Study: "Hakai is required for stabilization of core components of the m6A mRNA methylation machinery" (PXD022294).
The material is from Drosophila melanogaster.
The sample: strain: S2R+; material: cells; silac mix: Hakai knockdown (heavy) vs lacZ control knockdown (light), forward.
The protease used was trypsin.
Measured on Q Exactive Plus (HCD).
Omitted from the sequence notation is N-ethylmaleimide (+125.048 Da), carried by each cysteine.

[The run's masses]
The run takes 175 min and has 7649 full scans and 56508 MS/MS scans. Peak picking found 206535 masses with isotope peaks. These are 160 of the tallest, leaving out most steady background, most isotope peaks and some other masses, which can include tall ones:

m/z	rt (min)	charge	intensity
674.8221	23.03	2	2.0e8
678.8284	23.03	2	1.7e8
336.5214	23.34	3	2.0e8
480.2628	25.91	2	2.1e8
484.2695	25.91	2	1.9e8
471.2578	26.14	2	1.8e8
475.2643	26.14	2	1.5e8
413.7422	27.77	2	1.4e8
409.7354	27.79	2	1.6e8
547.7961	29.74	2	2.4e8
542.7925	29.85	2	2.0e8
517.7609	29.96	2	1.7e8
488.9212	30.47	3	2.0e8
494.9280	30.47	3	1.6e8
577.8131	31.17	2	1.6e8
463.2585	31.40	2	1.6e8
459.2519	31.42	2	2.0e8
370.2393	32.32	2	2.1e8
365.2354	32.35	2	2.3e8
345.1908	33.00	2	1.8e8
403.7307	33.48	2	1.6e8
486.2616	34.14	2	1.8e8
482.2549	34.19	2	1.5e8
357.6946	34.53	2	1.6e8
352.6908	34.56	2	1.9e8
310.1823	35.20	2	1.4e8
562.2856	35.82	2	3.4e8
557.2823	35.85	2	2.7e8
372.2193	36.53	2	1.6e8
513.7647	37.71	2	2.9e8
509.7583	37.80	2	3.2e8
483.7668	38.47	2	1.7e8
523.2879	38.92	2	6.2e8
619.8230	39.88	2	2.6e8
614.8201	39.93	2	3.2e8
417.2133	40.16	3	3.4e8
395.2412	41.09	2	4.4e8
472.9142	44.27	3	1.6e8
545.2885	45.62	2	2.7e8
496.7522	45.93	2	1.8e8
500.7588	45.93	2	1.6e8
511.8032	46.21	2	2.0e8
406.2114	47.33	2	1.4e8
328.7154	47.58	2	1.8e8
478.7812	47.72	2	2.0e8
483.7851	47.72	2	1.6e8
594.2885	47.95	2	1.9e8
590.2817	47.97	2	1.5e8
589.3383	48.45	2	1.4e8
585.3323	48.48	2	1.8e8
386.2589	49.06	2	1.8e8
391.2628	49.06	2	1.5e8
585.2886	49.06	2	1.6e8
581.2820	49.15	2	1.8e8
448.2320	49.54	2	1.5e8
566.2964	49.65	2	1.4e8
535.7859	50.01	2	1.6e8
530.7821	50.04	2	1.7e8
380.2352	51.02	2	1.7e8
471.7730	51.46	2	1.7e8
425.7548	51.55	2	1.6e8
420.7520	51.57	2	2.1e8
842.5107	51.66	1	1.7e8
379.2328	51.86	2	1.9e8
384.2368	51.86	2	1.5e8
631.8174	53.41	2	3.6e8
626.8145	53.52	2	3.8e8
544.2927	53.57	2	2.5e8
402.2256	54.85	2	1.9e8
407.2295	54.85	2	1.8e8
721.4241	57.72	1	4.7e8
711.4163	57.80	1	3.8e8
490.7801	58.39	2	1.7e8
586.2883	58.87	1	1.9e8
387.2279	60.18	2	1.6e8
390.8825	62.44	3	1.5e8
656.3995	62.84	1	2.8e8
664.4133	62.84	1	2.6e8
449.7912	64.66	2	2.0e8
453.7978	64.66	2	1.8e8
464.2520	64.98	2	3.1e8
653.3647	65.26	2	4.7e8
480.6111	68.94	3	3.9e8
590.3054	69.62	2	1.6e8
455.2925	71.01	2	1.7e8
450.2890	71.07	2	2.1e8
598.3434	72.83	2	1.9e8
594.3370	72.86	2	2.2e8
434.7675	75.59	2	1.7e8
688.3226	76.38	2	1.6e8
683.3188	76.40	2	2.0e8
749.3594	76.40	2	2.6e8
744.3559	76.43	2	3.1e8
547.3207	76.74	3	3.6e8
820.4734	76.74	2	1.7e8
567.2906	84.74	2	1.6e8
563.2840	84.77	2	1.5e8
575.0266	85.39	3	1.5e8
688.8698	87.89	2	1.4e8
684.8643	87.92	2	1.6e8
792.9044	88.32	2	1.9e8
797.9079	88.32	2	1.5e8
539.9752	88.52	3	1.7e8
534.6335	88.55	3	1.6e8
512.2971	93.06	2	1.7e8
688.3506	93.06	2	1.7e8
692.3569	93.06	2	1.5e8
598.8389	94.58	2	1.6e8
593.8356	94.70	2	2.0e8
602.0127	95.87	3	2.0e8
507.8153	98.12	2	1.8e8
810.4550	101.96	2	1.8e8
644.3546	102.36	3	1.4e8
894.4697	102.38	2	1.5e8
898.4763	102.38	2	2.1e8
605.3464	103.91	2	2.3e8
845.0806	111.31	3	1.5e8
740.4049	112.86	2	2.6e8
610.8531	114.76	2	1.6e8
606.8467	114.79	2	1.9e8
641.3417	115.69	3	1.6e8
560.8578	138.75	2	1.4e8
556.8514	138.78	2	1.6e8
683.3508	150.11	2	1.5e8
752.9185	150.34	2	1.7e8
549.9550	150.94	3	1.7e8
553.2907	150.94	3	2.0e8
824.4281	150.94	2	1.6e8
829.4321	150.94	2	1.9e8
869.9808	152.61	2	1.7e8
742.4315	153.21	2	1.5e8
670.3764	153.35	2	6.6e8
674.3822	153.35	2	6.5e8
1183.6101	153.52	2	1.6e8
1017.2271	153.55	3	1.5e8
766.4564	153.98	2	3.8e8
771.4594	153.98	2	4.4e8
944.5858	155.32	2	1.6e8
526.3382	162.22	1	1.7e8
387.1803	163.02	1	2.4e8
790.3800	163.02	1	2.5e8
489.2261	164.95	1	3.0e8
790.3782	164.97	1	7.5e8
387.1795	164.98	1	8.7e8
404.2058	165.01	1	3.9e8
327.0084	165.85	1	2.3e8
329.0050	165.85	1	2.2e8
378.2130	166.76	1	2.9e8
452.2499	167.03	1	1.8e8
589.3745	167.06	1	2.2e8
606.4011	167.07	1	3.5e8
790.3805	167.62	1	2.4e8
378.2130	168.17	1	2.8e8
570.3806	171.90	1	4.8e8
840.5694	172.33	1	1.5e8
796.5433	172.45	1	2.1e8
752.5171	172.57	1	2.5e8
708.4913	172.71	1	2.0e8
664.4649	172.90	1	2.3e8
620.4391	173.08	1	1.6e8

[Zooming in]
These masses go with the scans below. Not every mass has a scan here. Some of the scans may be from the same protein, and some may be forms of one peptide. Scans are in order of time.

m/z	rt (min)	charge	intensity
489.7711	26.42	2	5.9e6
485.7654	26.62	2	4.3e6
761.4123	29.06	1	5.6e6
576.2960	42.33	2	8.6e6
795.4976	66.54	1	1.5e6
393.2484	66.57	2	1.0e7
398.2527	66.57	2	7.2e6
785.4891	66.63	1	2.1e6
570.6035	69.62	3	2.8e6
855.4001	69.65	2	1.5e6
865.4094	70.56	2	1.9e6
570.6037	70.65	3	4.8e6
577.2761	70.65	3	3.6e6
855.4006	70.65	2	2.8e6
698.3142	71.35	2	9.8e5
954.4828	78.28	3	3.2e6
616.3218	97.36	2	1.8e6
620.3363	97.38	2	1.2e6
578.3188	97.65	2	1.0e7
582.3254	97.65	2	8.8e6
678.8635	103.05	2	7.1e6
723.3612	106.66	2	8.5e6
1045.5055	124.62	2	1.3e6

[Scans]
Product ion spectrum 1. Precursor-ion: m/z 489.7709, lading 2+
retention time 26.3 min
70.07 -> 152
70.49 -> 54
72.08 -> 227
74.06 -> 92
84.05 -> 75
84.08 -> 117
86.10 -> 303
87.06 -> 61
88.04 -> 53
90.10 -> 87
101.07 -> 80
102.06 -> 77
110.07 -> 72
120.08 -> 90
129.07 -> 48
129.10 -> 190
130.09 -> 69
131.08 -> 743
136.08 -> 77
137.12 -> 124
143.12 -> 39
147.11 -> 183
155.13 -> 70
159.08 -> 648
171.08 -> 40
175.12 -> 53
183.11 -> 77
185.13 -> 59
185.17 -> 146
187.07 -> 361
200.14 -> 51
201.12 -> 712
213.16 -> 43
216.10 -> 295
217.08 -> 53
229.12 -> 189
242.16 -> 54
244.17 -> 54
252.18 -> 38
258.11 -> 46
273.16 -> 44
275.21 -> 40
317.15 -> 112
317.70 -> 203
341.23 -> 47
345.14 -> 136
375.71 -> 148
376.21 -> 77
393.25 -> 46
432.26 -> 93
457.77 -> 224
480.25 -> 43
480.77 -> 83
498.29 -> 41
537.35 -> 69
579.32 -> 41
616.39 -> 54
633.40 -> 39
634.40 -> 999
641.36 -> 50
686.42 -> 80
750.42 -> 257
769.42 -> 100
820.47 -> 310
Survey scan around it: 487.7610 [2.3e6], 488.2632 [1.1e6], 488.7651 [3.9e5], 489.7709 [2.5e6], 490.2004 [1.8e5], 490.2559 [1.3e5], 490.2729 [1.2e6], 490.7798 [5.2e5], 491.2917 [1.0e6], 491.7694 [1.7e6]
Peak identities:
  155.13 y1+
  242.16 y2+
  341.23 y3+
  537.35 y5+
  634.40 y6+
  317.70 y6++
  820.47 y8+
  159.08 b2+
  216.10 b3+
  345.14 b4+
  137.12 y1-H2O+
  616.39 y6-H2O+
  131.08 a2+
  317.15 a4+
  480.77 precursor-H2O++
  101.07 int. AG-CO
  129.07 int. AG
  187.07 int. GE
  258.11 int. AGE
  393.25 int. PPVV
  70.07 imm P
  72.08 imm V
  84.05 imm E-H2O
  102.06 imm E
Best match: SAGEPPVVSK(+8.01)
Confidence in the match: 0.99
Other contenders: n/a
From: GH05942p (DmTOM1, Q9VSZ1)

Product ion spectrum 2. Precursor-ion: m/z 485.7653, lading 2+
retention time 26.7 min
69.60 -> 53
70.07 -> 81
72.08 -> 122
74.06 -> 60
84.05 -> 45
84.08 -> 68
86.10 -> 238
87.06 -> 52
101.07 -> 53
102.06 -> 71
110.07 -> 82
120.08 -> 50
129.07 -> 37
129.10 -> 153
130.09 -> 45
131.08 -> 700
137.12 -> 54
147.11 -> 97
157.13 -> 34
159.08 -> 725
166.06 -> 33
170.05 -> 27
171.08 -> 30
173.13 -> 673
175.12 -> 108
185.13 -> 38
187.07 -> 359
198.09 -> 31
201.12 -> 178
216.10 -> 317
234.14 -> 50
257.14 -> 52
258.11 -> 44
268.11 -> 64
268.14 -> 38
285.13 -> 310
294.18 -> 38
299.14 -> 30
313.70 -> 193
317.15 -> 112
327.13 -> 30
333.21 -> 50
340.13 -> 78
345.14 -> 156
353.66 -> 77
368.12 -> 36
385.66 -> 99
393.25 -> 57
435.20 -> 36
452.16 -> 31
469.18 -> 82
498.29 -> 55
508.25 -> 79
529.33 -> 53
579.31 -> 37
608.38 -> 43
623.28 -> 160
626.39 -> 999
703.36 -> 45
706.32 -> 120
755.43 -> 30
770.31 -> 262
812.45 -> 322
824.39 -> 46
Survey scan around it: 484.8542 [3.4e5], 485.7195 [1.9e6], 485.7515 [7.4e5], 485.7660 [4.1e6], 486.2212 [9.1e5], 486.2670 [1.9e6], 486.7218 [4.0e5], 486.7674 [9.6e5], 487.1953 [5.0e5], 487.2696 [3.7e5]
Relative to scan 1, the neutral mass is about 8.01 Da lighter. The peaks in common include scan 1's b2+, b3+ and b4+. Shifted by that mass: that scan's y1+ to 147.11, y2+ to 234.14, y3+ to 333.21, y5+ to 529.33, y6+ to 626.39.
Peak identities:
  147.11 y1+
  234.14 y2+
  333.21 y3+
  529.33 y5+
  626.39 y6+
  313.70 y6++
  755.43 y7+
  812.45 y8+
  159.08 b2+
  216.10 b3+
  345.14 b4+
  129.10 y1-H2O+
  130.09 y1-NH3+
  608.38 y6-H2O+
  198.09 b3-H2O+
  327.13 b4-H2O+
  131.08 a2+
  317.15 a4+
  101.07 int. AG-CO
  129.07 int. AG
  187.07 int. GE
  258.11 int. AGE
  294.18 int. PPV
  393.25 int. PPVV
  70.07 imm P
  72.08 imm V
  84.05 imm E-H2O
  84.08 imm K-NH3
  102.06 imm E
Best match: SAGEPPVVSK
Confidence in the match: 0.99
Other contenders: n/a
From: GH05942p (DmTOM1, Q9VSZ1)

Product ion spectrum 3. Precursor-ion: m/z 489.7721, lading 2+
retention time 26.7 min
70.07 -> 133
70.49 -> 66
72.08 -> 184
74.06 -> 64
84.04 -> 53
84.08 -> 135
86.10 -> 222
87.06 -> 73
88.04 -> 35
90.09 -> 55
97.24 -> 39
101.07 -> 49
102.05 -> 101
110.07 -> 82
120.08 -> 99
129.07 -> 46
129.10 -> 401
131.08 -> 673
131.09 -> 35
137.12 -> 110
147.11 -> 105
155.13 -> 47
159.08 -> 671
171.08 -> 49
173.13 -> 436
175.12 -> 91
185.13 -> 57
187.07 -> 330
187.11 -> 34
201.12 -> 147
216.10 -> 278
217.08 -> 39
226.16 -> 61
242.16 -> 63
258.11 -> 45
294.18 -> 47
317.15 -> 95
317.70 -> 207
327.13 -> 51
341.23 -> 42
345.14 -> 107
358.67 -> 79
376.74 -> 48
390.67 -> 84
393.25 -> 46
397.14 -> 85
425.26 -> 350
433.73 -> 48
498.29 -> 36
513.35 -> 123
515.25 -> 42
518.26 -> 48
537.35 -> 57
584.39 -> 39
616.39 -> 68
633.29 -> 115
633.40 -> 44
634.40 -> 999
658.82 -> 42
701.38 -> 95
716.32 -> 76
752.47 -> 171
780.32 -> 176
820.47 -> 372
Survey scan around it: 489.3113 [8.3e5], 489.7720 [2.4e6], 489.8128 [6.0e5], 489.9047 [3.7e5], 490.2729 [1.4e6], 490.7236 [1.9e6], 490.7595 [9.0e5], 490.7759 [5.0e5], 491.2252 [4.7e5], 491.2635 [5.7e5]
Same precursor as scan 1 and at about the same time. The peaks in common include scan 1's b4+, y1+, y2+, y3+, y5+, y6+, y6++ and y8+.
Peak identities:
  155.13 y1+
  242.16 y2+
  341.23 y3+
  537.35 y5+
  634.40 y6+
  317.70 y6++
  820.47 y8+
  159.08 b2+
  216.10 b3+
  345.14 b4+
  137.12 y1-H2O+
  616.39 y6-H2O+
  327.13 b4-H2O+
  131.08 a2+
  317.15 a4+
  101.07 int. AG-CO
  129.07 int. AG
  187.07 int. GE
  187.11 int. VS
  258.11 int. AGE
  294.18 int. PPV
  393.25 int. PPVV
  70.07 imm P
  72.08 imm V
  84.04 imm E-H2O
  102.05 imm E
Best match: SAGEPPVVSK(+8.01)
Confidence in the match: 0.99
Other contenders: n/a
From: GH05942p (DmTOM1, Q9VSZ1)

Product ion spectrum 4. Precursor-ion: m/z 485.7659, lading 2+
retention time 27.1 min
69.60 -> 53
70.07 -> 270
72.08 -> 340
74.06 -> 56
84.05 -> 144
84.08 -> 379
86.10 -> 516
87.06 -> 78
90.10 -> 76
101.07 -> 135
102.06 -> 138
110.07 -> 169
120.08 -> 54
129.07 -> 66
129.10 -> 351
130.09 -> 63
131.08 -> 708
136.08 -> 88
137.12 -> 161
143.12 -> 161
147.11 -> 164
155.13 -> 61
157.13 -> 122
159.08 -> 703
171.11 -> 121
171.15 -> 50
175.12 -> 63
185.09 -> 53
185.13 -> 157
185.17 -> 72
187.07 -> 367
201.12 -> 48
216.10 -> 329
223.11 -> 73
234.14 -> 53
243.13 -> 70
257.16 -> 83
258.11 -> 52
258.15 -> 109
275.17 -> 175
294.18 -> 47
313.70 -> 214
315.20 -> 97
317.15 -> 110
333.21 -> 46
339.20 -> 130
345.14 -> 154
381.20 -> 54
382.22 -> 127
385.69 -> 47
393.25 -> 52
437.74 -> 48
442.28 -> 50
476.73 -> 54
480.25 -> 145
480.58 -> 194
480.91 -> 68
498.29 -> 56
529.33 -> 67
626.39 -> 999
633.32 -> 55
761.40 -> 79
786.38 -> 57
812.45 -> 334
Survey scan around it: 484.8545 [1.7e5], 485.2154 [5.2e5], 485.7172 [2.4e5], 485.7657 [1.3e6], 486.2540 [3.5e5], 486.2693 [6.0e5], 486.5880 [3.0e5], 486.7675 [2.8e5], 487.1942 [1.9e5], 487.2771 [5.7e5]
Same precursor as scan 2 and at about the same time. Shared peaks include that scan's b4+, y1+, y2+, y3+, y5+, y6+, y6++ and y8+.
Peak identities:
  147.11 y1+
  234.14 y2+
  333.21 y3+
  529.33 y5+
  626.39 y6+
  313.70 y6++
  812.45 y8+
  159.08 b2+
  216.10 b3+
  345.14 b4+
  129.10 y1-H2O+
  130.09 y1-NH3+
  315.20 y3-H2O+
  131.08 a2+
  317.15 a4+
  101.07 int. AG-CO
  129.07 int. AG
  187.07 int. GE
  258.11 int. AGE
  294.18 int. PPV
  393.25 int. PPVV
  70.07 imm P
  72.08 imm V
  84.05 imm E-H2O
  84.08 imm K-NH3
  102.06 imm E
Best match: SAGEPPVVSK
Confidence in the match: 0.99
Other contenders: n/a
From: GH05942p (DmTOM1, Q9VSZ1)

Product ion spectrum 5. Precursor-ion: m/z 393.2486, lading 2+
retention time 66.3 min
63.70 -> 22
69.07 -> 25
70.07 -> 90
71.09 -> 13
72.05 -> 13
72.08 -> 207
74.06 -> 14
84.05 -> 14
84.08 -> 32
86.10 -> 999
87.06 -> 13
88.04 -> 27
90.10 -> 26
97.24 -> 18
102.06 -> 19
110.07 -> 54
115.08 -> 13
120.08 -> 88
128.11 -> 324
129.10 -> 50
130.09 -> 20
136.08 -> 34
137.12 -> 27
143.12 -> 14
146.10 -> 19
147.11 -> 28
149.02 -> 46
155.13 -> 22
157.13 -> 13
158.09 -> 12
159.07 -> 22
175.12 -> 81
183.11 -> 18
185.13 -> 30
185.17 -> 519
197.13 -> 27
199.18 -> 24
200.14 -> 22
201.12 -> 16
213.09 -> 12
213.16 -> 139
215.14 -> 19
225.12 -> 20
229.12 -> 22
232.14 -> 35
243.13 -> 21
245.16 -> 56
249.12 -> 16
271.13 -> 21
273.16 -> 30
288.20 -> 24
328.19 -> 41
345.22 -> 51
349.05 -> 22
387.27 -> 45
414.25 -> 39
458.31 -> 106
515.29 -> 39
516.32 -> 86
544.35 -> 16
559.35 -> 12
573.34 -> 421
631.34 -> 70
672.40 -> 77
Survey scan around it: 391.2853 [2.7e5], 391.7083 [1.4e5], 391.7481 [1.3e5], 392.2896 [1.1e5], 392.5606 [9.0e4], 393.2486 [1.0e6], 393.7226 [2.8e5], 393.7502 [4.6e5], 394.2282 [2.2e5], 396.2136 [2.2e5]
Peak identities:
  175.12 y1+
  232.14 y2+
  345.22 y3+
  458.31 y4+
  573.34 y5+
  672.40 y6+
  213.16 b2+
  328.19 b3+
  158.09 y1-NH3+
  185.17 a2+
  201.12 int. DL-CO
  229.12 int. DL
  72.08 imm V
  86.10 imm L/I
  88.04 imm D
Best match: IVDLIGR
Confidence in the match: 0.99
Other contenders: n/a
From: GH05942p (DmTOM1, Q9VSZ1)

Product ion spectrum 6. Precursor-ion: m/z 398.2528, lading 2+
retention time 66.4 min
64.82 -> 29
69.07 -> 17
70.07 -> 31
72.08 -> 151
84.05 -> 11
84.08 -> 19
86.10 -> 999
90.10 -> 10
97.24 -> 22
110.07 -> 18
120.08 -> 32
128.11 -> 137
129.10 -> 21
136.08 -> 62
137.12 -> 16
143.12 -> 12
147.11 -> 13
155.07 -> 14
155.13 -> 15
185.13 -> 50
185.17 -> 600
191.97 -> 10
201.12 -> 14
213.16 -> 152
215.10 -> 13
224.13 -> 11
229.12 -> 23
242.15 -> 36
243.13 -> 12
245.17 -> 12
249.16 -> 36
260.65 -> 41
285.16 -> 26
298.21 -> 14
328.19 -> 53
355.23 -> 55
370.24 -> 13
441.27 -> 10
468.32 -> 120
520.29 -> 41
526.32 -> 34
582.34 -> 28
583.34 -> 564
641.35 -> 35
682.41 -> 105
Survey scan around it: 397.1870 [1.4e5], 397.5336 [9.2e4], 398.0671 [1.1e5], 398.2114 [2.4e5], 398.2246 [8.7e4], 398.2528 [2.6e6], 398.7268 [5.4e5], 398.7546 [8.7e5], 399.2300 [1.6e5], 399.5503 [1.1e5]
Against scan 5, this peptide measures about 10.01 Da heavier. The peaks in common include scan 5's b2+ and b3+. Shifted by that mass: that scan's y1+ to 185.13, y2+ to 242.15, y3+ to 355.23, y4+ to 468.32, y5+ to 583.34.
Peak identities:
  185.13 y1+
  242.15 y2+
  355.23 y3+
  468.32 y4+
  583.34 y5+
  682.41 y6+
  213.16 b2+
  328.19 b3+
  441.27 b4+
  185.17 a2+
  201.12 int. DL-CO
  215.10 int. VD
  229.12 int. DL
  72.08 imm V
  86.10 imm L/I
Best match: IVDLIGR(+10.01)
Confidence in the match: 0.99
Other contenders: n/a
From: GH05942p (DmTOM1, Q9VSZ1)

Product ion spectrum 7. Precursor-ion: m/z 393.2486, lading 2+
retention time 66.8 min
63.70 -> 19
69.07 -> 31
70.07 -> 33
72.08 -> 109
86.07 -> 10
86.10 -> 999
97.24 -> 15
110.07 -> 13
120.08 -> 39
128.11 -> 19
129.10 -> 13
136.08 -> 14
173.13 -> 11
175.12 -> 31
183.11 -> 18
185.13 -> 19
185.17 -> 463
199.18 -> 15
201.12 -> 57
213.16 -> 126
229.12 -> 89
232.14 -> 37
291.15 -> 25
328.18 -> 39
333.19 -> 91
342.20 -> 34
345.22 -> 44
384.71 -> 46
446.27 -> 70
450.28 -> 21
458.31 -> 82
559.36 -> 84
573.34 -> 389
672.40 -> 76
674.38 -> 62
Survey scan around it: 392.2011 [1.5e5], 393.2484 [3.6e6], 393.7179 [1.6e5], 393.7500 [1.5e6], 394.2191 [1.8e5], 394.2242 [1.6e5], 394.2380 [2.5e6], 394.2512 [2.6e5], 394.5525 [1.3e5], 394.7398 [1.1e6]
Same precursor as scan 5 and at about the same time. Shared peaks include that scan's b2+, b3+, y1+, y2+, y3+, y4+, y5+ and y6+.
Peak identities:
  175.12 y1+
  232.14 y2+
  345.22 y3+
  458.31 y4+
  573.34 y5+
  672.40 y6+
  213.16 b2+
  328.18 b3+
  185.17 a2+
  201.12 int. DL-CO
  229.12 int. DL
  342.20 int. DLI
  72.08 imm V
  86.10 imm L/I
Best match: IVDLIGR
Confidence in the match: 0.99
Other contenders: n/a
From: GH05942p (DmTOM1, Q9VSZ1)

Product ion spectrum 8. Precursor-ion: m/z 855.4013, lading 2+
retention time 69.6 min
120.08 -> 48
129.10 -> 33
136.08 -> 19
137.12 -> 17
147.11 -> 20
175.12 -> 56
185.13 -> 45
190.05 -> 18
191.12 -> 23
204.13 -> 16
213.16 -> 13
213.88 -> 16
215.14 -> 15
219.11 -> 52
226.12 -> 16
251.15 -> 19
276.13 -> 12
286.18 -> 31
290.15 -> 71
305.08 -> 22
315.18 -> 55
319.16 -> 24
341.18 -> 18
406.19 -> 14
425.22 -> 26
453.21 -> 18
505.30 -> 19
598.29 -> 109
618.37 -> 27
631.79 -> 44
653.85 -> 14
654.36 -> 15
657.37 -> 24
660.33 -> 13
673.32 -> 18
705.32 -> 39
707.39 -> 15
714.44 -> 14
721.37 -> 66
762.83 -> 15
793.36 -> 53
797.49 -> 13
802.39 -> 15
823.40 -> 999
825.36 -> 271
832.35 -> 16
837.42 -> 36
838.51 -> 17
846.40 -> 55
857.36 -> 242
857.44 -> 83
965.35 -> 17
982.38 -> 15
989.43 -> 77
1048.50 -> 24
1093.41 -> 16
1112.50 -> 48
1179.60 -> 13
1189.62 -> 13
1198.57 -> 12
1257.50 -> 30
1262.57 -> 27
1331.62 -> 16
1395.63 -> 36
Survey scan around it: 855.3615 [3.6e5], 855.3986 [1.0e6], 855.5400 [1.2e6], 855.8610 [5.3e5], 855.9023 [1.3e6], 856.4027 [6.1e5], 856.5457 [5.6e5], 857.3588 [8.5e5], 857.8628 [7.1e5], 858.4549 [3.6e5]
Peak identities:
  175.12 y1+
  721.37 y6+
  1112.50 y9+
  1395.63 y12+
  315.18 b3+
  598.29 b6+
  989.43 b9+
  657.37 y6-CH4SO+
  1048.50 y9-CH4SO+
  1331.62 y12-CH4SO+
  823.40 precursor-CH4SO++
  846.40 precursor-H2O++
  120.08 imm F
Best match: SARPADEFDM(+15.99)LAQSR
Confidence in the match: 0.90
Other contenders: n/a
From: GH05942p (DmTOM1, Q9VSZ1)

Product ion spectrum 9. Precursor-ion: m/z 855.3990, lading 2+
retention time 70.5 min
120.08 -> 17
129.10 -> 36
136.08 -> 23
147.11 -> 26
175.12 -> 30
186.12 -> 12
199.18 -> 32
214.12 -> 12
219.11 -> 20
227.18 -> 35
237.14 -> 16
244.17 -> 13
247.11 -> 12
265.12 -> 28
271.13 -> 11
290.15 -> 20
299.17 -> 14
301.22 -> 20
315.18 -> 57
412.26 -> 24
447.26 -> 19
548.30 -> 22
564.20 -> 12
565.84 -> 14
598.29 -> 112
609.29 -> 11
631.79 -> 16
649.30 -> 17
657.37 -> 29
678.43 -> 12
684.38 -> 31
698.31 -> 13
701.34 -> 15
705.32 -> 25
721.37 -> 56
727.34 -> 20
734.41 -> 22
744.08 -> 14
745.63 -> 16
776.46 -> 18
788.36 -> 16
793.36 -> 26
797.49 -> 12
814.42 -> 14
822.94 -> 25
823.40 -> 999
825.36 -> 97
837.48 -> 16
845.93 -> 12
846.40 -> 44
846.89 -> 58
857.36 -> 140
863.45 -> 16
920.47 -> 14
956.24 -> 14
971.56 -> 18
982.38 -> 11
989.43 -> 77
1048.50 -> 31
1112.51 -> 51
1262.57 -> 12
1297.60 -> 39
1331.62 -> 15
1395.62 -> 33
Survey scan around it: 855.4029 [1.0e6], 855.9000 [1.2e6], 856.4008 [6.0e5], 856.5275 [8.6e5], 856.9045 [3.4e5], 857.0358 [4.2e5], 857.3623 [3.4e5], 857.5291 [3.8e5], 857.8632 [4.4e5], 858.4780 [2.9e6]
The same precursor as scan 8. Recurring here: scan 8's b3+, b6+, b9+, y1+, y6+, y9+ and y12+.
Peak identities:
  175.12 y1+
  721.37 y6+
  1112.51 y9+
  1395.62 y12+
  698.31 y12++
  315.18 b3+
  598.29 b6+
  727.34 b7+
  989.43 b9+
  657.37 y6-CH4SO+
  1048.50 y9-CH4SO+
  1331.62 y12-CH4SO+
  823.40 precursor-CH4SO++
  846.40 precursor-H2O++
  120.08 imm F
  846.89 precursor-H2O++ isotope
Best match: SARPADEFDM(+15.99)LAQSR
Confidence in the match: 0.90
Other contenders: n/a
From: GH05942p (DmTOM1, Q9VSZ1)

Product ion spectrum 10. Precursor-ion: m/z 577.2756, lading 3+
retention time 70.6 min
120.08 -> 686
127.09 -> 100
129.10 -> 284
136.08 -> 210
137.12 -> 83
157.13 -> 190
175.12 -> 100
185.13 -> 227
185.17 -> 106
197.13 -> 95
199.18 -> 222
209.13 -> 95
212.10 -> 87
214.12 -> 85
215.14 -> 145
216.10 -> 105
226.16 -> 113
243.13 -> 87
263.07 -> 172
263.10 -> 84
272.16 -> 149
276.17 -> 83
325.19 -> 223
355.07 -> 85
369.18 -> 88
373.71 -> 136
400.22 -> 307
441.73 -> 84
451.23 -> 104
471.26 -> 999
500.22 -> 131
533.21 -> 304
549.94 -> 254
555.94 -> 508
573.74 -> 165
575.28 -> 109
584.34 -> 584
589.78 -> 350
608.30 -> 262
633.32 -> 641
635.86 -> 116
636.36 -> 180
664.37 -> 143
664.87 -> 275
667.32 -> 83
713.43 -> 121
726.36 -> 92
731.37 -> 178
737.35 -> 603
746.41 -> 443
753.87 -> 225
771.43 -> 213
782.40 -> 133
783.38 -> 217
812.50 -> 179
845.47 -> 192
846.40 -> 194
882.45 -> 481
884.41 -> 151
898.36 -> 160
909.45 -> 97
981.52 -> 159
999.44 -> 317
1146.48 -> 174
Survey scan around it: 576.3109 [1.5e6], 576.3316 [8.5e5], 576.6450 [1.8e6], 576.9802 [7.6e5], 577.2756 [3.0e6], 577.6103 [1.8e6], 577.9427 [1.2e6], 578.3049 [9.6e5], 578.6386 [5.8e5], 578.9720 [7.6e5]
Peak identities:
  185.13 y1+
  272.16 y2+
  400.22 y3+
  471.26 y4+
  584.34 y5+
  731.37 y6+
  846.40 y7+
  325.19 b3+
  608.30 b6+
  737.35 b7+
  369.18 b7++
  884.41 b8+
  999.44 b9+
  500.22 b9++
  1146.48 b10+
  573.74 b10++
  782.40 y7-CH4SO+
  555.94 precursor-CH4SO+++
  120.08 imm F
Best match: SAR(+10.01)PADEFDM(+15.99)LAQSR(+10.01)
Confidence in the match: 0.99
Other contenders: n/a
From: GH05942p (DmTOM1, Q9VSZ1)

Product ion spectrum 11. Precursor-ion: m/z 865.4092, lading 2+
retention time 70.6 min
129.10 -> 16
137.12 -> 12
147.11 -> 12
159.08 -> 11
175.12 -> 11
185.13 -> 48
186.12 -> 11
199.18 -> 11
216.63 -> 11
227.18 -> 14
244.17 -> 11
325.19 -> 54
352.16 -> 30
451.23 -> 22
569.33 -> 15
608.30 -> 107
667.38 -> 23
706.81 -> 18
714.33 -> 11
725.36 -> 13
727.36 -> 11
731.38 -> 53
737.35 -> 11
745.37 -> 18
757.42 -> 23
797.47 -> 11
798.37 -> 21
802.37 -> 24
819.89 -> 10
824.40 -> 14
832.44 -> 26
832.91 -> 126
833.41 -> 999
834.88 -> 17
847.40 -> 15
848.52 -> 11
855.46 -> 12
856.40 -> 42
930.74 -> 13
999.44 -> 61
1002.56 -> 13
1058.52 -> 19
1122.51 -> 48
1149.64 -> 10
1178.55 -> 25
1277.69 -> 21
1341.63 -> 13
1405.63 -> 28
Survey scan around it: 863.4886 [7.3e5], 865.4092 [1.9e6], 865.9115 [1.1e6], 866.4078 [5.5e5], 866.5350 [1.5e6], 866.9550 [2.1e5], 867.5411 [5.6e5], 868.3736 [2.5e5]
Same neutral mass as scan 10, in a different charge state and at about the same time. Recurring here: that scan's b3+, b6+, b7+, b9+, y1+ and y6+.
Peak identities:
  185.13 y1+
  731.38 y6+
  1122.51 y9+
  1405.63 y12+
  159.08 b2+
  325.19 b3+
  608.30 b6+
  737.35 b7+
  999.44 b9+
  667.38 y6-CH4SO+
  1058.52 y9-CH4SO+
  1341.63 y12-CH4SO+
  833.41 precursor-CH4SO++
  856.40 precursor-H2O++
Best match: SAR(+10.01)PADEFDM(+15.99)LAQSR(+10.01)
Confidence in the match: 0.80
Other contenders: n/a
From: GH05942p (DmTOM1, Q9VSZ1), if the peptide is right

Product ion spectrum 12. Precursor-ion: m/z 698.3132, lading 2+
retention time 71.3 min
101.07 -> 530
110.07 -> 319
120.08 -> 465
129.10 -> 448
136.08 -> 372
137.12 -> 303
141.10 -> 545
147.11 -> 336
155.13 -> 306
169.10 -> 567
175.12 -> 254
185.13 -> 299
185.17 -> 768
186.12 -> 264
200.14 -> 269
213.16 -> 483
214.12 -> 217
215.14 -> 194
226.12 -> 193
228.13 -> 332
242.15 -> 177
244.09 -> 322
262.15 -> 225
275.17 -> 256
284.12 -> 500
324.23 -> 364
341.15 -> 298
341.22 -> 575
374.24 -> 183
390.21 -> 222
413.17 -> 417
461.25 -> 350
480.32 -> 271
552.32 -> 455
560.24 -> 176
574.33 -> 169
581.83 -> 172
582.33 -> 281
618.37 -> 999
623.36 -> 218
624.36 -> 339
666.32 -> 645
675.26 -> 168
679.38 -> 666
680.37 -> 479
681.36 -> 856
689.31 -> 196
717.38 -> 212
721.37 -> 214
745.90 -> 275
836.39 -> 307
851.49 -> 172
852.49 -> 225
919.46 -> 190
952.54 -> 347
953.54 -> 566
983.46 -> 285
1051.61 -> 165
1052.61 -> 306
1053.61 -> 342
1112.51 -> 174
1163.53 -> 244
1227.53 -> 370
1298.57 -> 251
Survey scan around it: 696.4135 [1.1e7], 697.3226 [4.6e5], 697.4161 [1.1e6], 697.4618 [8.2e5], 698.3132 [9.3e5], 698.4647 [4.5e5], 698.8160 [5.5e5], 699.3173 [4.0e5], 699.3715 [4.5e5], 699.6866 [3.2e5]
Relative to scan 9, this peptide measures about 314.17 Da lighter. Recurring here: scan 9's y1+, y6+ and y9+. Moved by the same mass: that scan's b6+ to 284.12 (b3+ here), b7+ to 413.17 (b4+ here), b9+ to 675.26 (b6+ here).
Peak identities:
  175.12 y1+
  262.15 y2+
  390.21 y3+
  461.25 y4+
  574.33 y5+
  721.37 y6+
  836.39 y7+
  983.46 y8+
  1112.51 y9+
  1227.53 y10+
  1298.57 y11+
  169.10 b2+
  284.12 b3+
  413.17 b4+
  560.24 b5+
  675.26 b6+
  919.46 y8-CH4SO+
  1163.53 y10-CH4SO+
  141.10 a2+
  666.32 precursor-CH4SO++
  689.31 precursor-H2O++
  101.07 imm Q
  120.08 imm F
Best match: PADEFDM(+15.99)LAQSR
Confidence in the match: 0.99
Other contenders: n/a
From: GH05942p (DmTOM1, Q9VSZ1)

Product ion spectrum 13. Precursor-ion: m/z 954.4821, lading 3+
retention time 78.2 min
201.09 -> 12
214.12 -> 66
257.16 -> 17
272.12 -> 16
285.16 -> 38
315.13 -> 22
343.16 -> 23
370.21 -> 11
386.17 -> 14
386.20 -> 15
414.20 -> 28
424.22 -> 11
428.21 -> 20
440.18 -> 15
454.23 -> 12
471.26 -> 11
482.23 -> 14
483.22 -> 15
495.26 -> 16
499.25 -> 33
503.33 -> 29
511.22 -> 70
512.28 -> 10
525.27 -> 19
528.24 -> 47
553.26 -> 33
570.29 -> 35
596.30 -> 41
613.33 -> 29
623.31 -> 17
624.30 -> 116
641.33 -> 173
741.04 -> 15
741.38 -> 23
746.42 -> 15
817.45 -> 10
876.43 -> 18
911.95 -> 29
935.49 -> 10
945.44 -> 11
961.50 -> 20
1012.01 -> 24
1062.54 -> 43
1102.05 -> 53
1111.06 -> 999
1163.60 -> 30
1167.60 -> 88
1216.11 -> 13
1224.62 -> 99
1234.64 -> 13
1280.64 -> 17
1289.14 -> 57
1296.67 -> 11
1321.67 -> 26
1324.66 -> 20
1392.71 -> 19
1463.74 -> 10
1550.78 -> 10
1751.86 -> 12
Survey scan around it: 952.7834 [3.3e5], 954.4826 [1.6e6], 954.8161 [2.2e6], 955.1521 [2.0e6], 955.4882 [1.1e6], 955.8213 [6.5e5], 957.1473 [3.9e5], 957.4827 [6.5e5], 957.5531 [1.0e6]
Peak identities:
  503.33 y4+
  746.42 y7+
  817.45 y8+
  961.50 y10+
  1163.60 y12+
  1234.64 y13+
  1321.67 y14+
  1392.71 y15+
  1463.74 y16+
  1550.78 y17+
  1751.86 y19+
  876.43 y19++
  911.95 y20++
  1012.01 y22++
  1111.06 y24++
  1167.60 y25++
  1224.62 y26++
  1289.14 y27++
  1324.66 y28++
  214.12 b3+
  285.16 b4+
  414.20 b5+
  528.24 b6+
  641.33 b7+
  1102.05 y24-H2O++
  1216.11 y26-NH3++
  1280.64 y27-NH3++
  511.22 b6-NH3+
  623.31 b7-H2O+
  624.30 b7-NH3+
  935.49 b10-NH3+
  257.16 a4+
  386.20 a5+
  613.33 a7+
  201.09 int. AE
  272.12 int. AAE
  315.13 int. AEN
  343.16 int. AAAE
  386.17 int. AAEN
  428.21 int. AENL
  454.23 int. ENLP
Best match: AAAAENLPTISASNSAASATTGSAGADSLRK
Confidence in the match: 0.99
Other contenders: n/a
From: GH05942p (DmTOM1, Q9VSZ1)

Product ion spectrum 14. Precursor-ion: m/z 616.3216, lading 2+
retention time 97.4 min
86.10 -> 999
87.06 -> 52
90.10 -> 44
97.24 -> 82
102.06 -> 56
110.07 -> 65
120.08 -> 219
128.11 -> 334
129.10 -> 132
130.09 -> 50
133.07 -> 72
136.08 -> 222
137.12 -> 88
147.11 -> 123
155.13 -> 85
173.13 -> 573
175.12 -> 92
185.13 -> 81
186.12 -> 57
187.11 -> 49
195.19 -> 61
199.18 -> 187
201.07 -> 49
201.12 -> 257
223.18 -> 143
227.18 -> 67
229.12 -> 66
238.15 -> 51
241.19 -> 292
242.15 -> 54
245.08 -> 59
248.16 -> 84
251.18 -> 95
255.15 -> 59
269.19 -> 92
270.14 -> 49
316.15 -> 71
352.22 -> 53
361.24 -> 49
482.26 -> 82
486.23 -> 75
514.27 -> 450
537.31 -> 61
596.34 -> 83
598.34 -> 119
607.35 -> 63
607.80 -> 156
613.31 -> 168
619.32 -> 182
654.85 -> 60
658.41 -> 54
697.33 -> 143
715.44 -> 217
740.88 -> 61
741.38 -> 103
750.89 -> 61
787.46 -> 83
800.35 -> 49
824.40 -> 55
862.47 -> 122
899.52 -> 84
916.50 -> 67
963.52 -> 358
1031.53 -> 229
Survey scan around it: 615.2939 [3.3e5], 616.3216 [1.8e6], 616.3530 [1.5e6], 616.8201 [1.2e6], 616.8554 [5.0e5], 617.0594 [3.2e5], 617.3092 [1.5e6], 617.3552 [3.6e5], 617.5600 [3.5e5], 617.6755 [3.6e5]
Peak identities:
  147.11 y1+
  787.46 y7+
  916.50 y8+
  1031.53 y9+
  201.12 b2+
  316.15 b3+
  129.10 y1-H2O+
  130.09 y1-NH3+
  173.13 a2+
  86.10 imm L/I
  102.06 imm E
Best match: SLDEGDIELLK
Confidence in the match: 0.90
Other contenders: n/a
From: 26S proteasome regulatory subunit 7 (Rpt1, Q7KMQ0)

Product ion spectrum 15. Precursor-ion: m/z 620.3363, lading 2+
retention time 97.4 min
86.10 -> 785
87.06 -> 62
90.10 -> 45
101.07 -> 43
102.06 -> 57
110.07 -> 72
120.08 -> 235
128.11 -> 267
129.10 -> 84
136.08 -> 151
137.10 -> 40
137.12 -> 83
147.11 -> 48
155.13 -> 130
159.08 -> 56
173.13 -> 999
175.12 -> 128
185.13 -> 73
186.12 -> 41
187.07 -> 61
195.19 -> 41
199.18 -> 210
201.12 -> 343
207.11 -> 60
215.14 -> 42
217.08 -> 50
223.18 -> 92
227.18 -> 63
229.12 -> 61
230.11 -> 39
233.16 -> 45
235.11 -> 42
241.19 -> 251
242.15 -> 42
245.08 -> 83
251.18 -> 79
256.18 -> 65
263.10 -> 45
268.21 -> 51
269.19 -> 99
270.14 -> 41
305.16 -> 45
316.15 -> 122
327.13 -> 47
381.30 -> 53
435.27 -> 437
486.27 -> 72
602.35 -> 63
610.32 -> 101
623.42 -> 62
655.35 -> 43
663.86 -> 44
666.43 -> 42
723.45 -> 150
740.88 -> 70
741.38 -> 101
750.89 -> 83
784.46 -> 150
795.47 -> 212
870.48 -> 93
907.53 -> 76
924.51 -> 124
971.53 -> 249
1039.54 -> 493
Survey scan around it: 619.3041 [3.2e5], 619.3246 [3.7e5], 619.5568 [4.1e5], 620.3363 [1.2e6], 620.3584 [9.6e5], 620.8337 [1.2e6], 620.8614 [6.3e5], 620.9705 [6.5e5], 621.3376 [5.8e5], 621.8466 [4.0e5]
Relative to scan 14, the neutral mass is about 8.03 Da heavier. The peaks in common include scan 14's b2+ and b3+. Moved by the same mass: scan 14's y7+ to 795.47, y8+ to 924.51, y9+ to 1039.54.
Peak identities:
  155.13 y1+
  268.21 y2+
  381.30 y3+
  623.42 y5+
  795.47 y7+
  924.51 y8+
  1039.54 y9+
  201.12 b2+
  316.15 b3+
  137.12 y1-H2O+
  173.13 a2+
  159.08 int. EG-CO
  187.07 int. EG
  199.18 int. LL-CO
  217.08 int. DE-CO
  227.18 int. LL
  229.12 int. LD
  245.08 int. DE
  86.10 imm L/I
  102.06 imm E
Best match: SLDEGDIELLK(+8.01)
Confidence in the match: 0.99
Other contenders: n/a
From: 26S proteasome regulatory subunit 7 (Rpt1, Q7KMQ0)

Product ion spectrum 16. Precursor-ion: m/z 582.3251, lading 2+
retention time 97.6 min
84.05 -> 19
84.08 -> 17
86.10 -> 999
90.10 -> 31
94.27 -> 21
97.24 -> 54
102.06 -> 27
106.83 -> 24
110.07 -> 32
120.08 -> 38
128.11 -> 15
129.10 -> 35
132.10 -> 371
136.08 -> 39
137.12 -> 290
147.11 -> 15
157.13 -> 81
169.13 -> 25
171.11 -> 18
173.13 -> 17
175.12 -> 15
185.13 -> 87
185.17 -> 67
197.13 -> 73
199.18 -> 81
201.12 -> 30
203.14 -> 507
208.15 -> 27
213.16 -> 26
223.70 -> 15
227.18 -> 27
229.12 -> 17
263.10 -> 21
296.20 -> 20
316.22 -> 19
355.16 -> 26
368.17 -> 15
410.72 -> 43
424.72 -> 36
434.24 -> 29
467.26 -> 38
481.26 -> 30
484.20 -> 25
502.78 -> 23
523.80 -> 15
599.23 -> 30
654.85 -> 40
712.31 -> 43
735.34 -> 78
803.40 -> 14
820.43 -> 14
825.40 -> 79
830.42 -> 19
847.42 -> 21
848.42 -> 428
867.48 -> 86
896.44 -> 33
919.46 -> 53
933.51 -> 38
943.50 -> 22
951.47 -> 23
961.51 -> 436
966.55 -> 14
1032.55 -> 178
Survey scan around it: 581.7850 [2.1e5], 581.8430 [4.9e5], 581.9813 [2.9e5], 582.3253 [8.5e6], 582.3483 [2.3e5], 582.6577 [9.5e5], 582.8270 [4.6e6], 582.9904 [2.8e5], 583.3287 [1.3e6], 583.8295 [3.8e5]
Peak identities:
  132.10 y1+
  203.14 y2+
  316.22 y3+
  735.34 b7+
  368.17 b7++
  848.42 b8+
  424.72 b8++
  961.51 b9+
  481.26 b9++
  1032.55 b10+
  185.13 y2-H2O+
  830.42 b8-H2O+
  943.50 b9-H2O+
  820.43 a8+
  933.51 a9+
  199.18 int. LL-CO
  201.12 int. DL-CO
  227.18 int. LL
  229.12 int. DL
  355.16 int. PGAE
  484.20 int. PGAEE
  599.23 int. PGAEED
  84.05 imm E-H2O
  86.10 imm L/I
  102.06 imm E
Best match: K(+8.01)PGAEEDLLAL
Confidence in the match: 0.65
Other contenders: n/a
From: GH05942p (DmTOM1, Q9VSZ1), if the peptide is right

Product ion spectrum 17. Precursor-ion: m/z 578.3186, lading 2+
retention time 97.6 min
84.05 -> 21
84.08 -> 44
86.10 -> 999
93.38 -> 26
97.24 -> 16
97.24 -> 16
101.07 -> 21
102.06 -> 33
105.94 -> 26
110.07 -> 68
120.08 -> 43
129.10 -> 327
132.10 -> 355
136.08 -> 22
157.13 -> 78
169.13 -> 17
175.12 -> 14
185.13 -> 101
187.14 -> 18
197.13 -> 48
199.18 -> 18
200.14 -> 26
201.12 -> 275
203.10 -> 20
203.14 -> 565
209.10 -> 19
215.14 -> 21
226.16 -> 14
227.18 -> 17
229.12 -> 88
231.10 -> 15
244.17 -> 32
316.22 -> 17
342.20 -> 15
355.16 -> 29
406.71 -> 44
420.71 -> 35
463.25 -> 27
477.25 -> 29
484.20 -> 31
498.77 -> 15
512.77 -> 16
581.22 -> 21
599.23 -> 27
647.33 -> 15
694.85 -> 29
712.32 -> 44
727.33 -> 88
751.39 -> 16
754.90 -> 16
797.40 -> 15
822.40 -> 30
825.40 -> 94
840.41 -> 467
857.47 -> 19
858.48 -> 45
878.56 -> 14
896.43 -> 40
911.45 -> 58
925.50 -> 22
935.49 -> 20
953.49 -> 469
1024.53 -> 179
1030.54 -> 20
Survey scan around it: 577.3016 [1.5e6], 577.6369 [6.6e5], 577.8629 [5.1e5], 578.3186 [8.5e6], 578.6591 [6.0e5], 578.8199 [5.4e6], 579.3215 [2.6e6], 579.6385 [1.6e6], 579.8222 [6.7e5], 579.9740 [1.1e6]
Peak identities:
  132.10 y1+
  203.14 y2+
  316.22 y3+
  226.16 b2+
  727.33 b7+
  840.41 b8+
  420.71 b8++
  953.49 b9+
  477.25 b9++
  1024.53 b10+
  512.77 b10++
  185.13 y2-H2O+
  355.16 b7-H2O++
  822.40 b8-H2O+
  935.49 b9-H2O+
  925.50 a9+
  199.18 int. LL-CO
  201.12 int. DL-CO
  227.18 int. LL
  229.12 int. DL
  342.20 int. DLL
  484.20 int. PGAEE
  599.23 int. PGAEED
  84.05 imm E-H2O
  84.08 imm K-NH3
  86.10 imm L/I
  102.06 imm E
Best match: KPGAEEDLLAL
Confidence in the match: 0.99
Other contenders: n/a
From: GH05942p (DmTOM1, Q9VSZ1)

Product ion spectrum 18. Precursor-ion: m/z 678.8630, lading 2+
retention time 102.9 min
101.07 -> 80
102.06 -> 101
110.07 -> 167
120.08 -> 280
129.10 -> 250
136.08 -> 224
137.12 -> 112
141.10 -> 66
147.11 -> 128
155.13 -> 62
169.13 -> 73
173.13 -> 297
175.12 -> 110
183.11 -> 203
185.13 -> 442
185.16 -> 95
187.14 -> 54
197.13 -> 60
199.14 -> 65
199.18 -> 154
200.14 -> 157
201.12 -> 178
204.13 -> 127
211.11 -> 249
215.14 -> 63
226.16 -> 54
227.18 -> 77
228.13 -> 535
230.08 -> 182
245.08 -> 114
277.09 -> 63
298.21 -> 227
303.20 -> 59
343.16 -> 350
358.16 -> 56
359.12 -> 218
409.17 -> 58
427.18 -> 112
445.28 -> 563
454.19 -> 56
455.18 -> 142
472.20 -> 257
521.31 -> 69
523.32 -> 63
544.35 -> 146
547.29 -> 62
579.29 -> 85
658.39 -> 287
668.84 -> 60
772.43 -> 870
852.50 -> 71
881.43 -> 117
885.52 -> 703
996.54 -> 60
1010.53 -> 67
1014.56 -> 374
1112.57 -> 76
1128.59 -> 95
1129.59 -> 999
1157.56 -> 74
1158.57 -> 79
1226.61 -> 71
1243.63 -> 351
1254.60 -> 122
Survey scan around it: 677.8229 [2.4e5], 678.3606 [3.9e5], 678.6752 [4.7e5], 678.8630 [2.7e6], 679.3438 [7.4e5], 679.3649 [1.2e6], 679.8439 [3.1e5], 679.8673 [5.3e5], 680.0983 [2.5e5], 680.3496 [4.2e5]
Peak identities:
  185.13 y1+
  298.21 y2+
  445.28 y3+
  544.35 y4+
  658.39 y5+
  772.43 y6+
  885.52 y7+
  1014.56 y8+
  1129.59 y9+
  1243.63 y10+
  228.13 b2+
  343.16 b3+
  472.20 b4+
  996.54 y8-H2O+
  1112.57 y9-NH3+
  1226.61 y10-NH3+
  211.11 b2-NH3+
  454.19 b4-H2O+
  455.18 b4-NH3+
  200.14 a2+
  230.08 int. ND
  245.08 int. DE
  358.16 int. DEL
  359.12 int. NDE
  102.06 imm E
  120.08 imm F
Best match: INDELNNVFLR(+10.01)
Confidence in the match: 0.99
Other contenders: n/a
From: GH05942p (DmTOM1, Q9VSZ1)

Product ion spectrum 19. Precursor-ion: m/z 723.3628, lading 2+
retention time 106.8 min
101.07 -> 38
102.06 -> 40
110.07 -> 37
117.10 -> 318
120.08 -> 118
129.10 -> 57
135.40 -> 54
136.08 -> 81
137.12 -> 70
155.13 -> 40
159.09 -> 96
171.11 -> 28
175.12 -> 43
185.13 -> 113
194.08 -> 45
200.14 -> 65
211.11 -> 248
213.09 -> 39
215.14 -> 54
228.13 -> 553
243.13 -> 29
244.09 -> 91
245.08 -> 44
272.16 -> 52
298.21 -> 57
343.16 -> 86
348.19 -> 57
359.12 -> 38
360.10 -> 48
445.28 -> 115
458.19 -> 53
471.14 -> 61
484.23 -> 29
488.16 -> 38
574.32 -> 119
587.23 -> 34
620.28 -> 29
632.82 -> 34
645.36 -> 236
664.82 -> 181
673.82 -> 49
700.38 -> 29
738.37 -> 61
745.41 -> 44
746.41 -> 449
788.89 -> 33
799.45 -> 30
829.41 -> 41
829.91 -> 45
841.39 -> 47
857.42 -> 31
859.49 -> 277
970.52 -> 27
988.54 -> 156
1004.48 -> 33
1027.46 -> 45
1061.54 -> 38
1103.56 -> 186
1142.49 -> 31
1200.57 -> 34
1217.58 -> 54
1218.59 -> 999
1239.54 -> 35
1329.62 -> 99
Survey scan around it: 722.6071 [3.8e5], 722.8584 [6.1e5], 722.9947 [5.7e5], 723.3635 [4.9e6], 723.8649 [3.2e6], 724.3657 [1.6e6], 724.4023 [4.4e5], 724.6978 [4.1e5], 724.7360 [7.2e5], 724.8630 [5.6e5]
Peak identities:
  185.13 y1+
  298.21 y2+
  445.28 y3+
  574.32 y4+
  645.36 y5+
  746.41 y6+
  859.49 y7+
  988.54 y8+
  1103.56 y9+
  1218.59 y10+
  673.82 y11++
  228.13 b2+
  343.16 b3+
  458.19 b4+
  587.23 b5+
  970.52 y8-H2O+
  1200.57 y10-H2O+
  1329.62 y11-NH3+
  664.82 y11-H2O++
  211.11 b2-NH3+
  200.14 a2+
  215.14 int. LT
  243.13 int. EL
  244.09 int. QD
  245.08 int. DE
  359.12 int. QDD
  360.10 int. DDE
  488.16 int. QDDE
  101.07 imm Q
  102.06 imm E
  120.08 imm F
Best match: VQDDELTAEFLR(+10.01)
Confidence in the match: 0.99
Other contenders: n/a
From: GH05942p (DmTOM1, Q9VSZ1)

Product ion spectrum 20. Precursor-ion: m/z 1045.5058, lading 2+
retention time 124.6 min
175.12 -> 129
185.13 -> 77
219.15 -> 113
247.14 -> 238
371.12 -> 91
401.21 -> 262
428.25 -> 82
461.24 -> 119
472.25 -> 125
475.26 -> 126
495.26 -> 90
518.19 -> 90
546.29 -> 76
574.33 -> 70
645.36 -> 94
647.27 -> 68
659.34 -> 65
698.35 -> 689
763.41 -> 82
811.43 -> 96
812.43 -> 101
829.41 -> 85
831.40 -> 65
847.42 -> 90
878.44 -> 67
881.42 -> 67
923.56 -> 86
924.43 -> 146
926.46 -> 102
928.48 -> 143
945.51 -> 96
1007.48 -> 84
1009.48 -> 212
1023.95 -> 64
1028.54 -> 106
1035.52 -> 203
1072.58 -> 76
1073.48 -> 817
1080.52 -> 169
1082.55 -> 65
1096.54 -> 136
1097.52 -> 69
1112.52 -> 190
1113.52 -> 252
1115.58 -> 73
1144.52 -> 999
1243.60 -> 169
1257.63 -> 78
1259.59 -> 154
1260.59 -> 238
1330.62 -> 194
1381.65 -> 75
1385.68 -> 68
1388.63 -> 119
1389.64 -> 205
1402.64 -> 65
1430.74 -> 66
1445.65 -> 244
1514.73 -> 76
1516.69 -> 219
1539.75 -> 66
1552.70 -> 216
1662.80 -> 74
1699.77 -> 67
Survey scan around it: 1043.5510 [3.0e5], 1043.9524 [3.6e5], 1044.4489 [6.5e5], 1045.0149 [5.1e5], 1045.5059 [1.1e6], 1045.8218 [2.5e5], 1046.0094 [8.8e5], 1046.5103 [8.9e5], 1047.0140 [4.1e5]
Peak identities:
  185.13 y1+
  647.27 y5+
  1073.48 y9+
  1144.52 y10+
  1243.60 y11+
  1330.62 y12+
  1445.65 y13+
  1516.69 y14+
  247.14 b2+
  461.24 b4+
  574.33 b5+
  645.36 b6+
  847.42 b8+
  1009.48 y9-CH4SO+
  1080.52 y10-CH4SO+
  1381.65 y13-CH4SO+
  829.41 b8-H2O+
  928.48 b9-H2O+
  219.15 a2+
Best match: FVVDLADSVAPTDIEEGM(+15.99)R(+10.01)
Confidence in the match: 0.99
Other contenders: n/a
From: 26S proteasome regulatory subunit 7 (Rpt1, Q7KMQ0)

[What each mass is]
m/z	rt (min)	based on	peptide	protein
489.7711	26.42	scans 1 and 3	SAGEPPVVSK(+8.01)	DmTOM1
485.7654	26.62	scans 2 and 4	SAGEPPVVSK	DmTOM1
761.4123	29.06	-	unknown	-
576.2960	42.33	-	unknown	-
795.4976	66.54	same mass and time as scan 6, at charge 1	IVDLIGR(+10.01)	DmTOM1
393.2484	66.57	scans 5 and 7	IVDLIGR	DmTOM1
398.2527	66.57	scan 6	IVDLIGR(+10.01)	DmTOM1
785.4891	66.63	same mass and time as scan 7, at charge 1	IVDLIGR	DmTOM1
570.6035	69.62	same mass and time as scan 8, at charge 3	SARPADEFDM(+15.99)LAQSR	DmTOM1
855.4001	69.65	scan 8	SARPADEFDM(+15.99)LAQSR	DmTOM1
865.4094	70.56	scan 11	SAR(+10.01)PADEFDM(+15.99)LAQSR(+10.01) (uncertain)	DmTOM1, if the peptide is right
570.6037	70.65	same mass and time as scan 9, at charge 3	SARPADEFDM(+15.99)LAQSR	DmTOM1
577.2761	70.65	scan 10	SAR(+10.01)PADEFDM(+15.99)LAQSR(+10.01)	DmTOM1
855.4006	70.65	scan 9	SARPADEFDM(+15.99)LAQSR	DmTOM1
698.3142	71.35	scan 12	PADEFDM(+15.99)LAQSR	DmTOM1
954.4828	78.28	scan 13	AAAAENLPTISASNSAASATTGSAGADSLRK	DmTOM1
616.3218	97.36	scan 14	SLDEGDIELLK	Rpt1
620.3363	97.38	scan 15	SLDEGDIELLK(+8.01)	Rpt1
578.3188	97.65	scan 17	KPGAEEDLLAL	DmTOM1
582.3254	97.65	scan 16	K(+8.01)PGAEEDLLAL (uncertain)	DmTOM1, if the peptide is right
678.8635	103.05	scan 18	INDELNNVFLR(+10.01)	DmTOM1
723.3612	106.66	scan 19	VQDDELTAEFLR(+10.01)	DmTOM1
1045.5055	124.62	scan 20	FVVDLADSVAPTDIEEGM(+15.99)R(+10.01)	Rpt1

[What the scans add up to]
- Scans 1, 2, 3, 4, 5, 6, 7, 8, 9, 10, 12, 13, 17, 18 and 19: 8 peptides of GH05942p (DmTOM1, Q9VSZ1). These scans cover residues 272-301, 397-411, 452-461, 499-529 and 533-543 of its 543 residues. Scans 11 and 16 may belong here too.
- Scans 14, 15 and 20: 2 peptides of 26S proteasome regulatory subunit 7 (Rpt1, Q7KMQ0). These scans cover residues 24-34 and 121-139 of its 433 residues.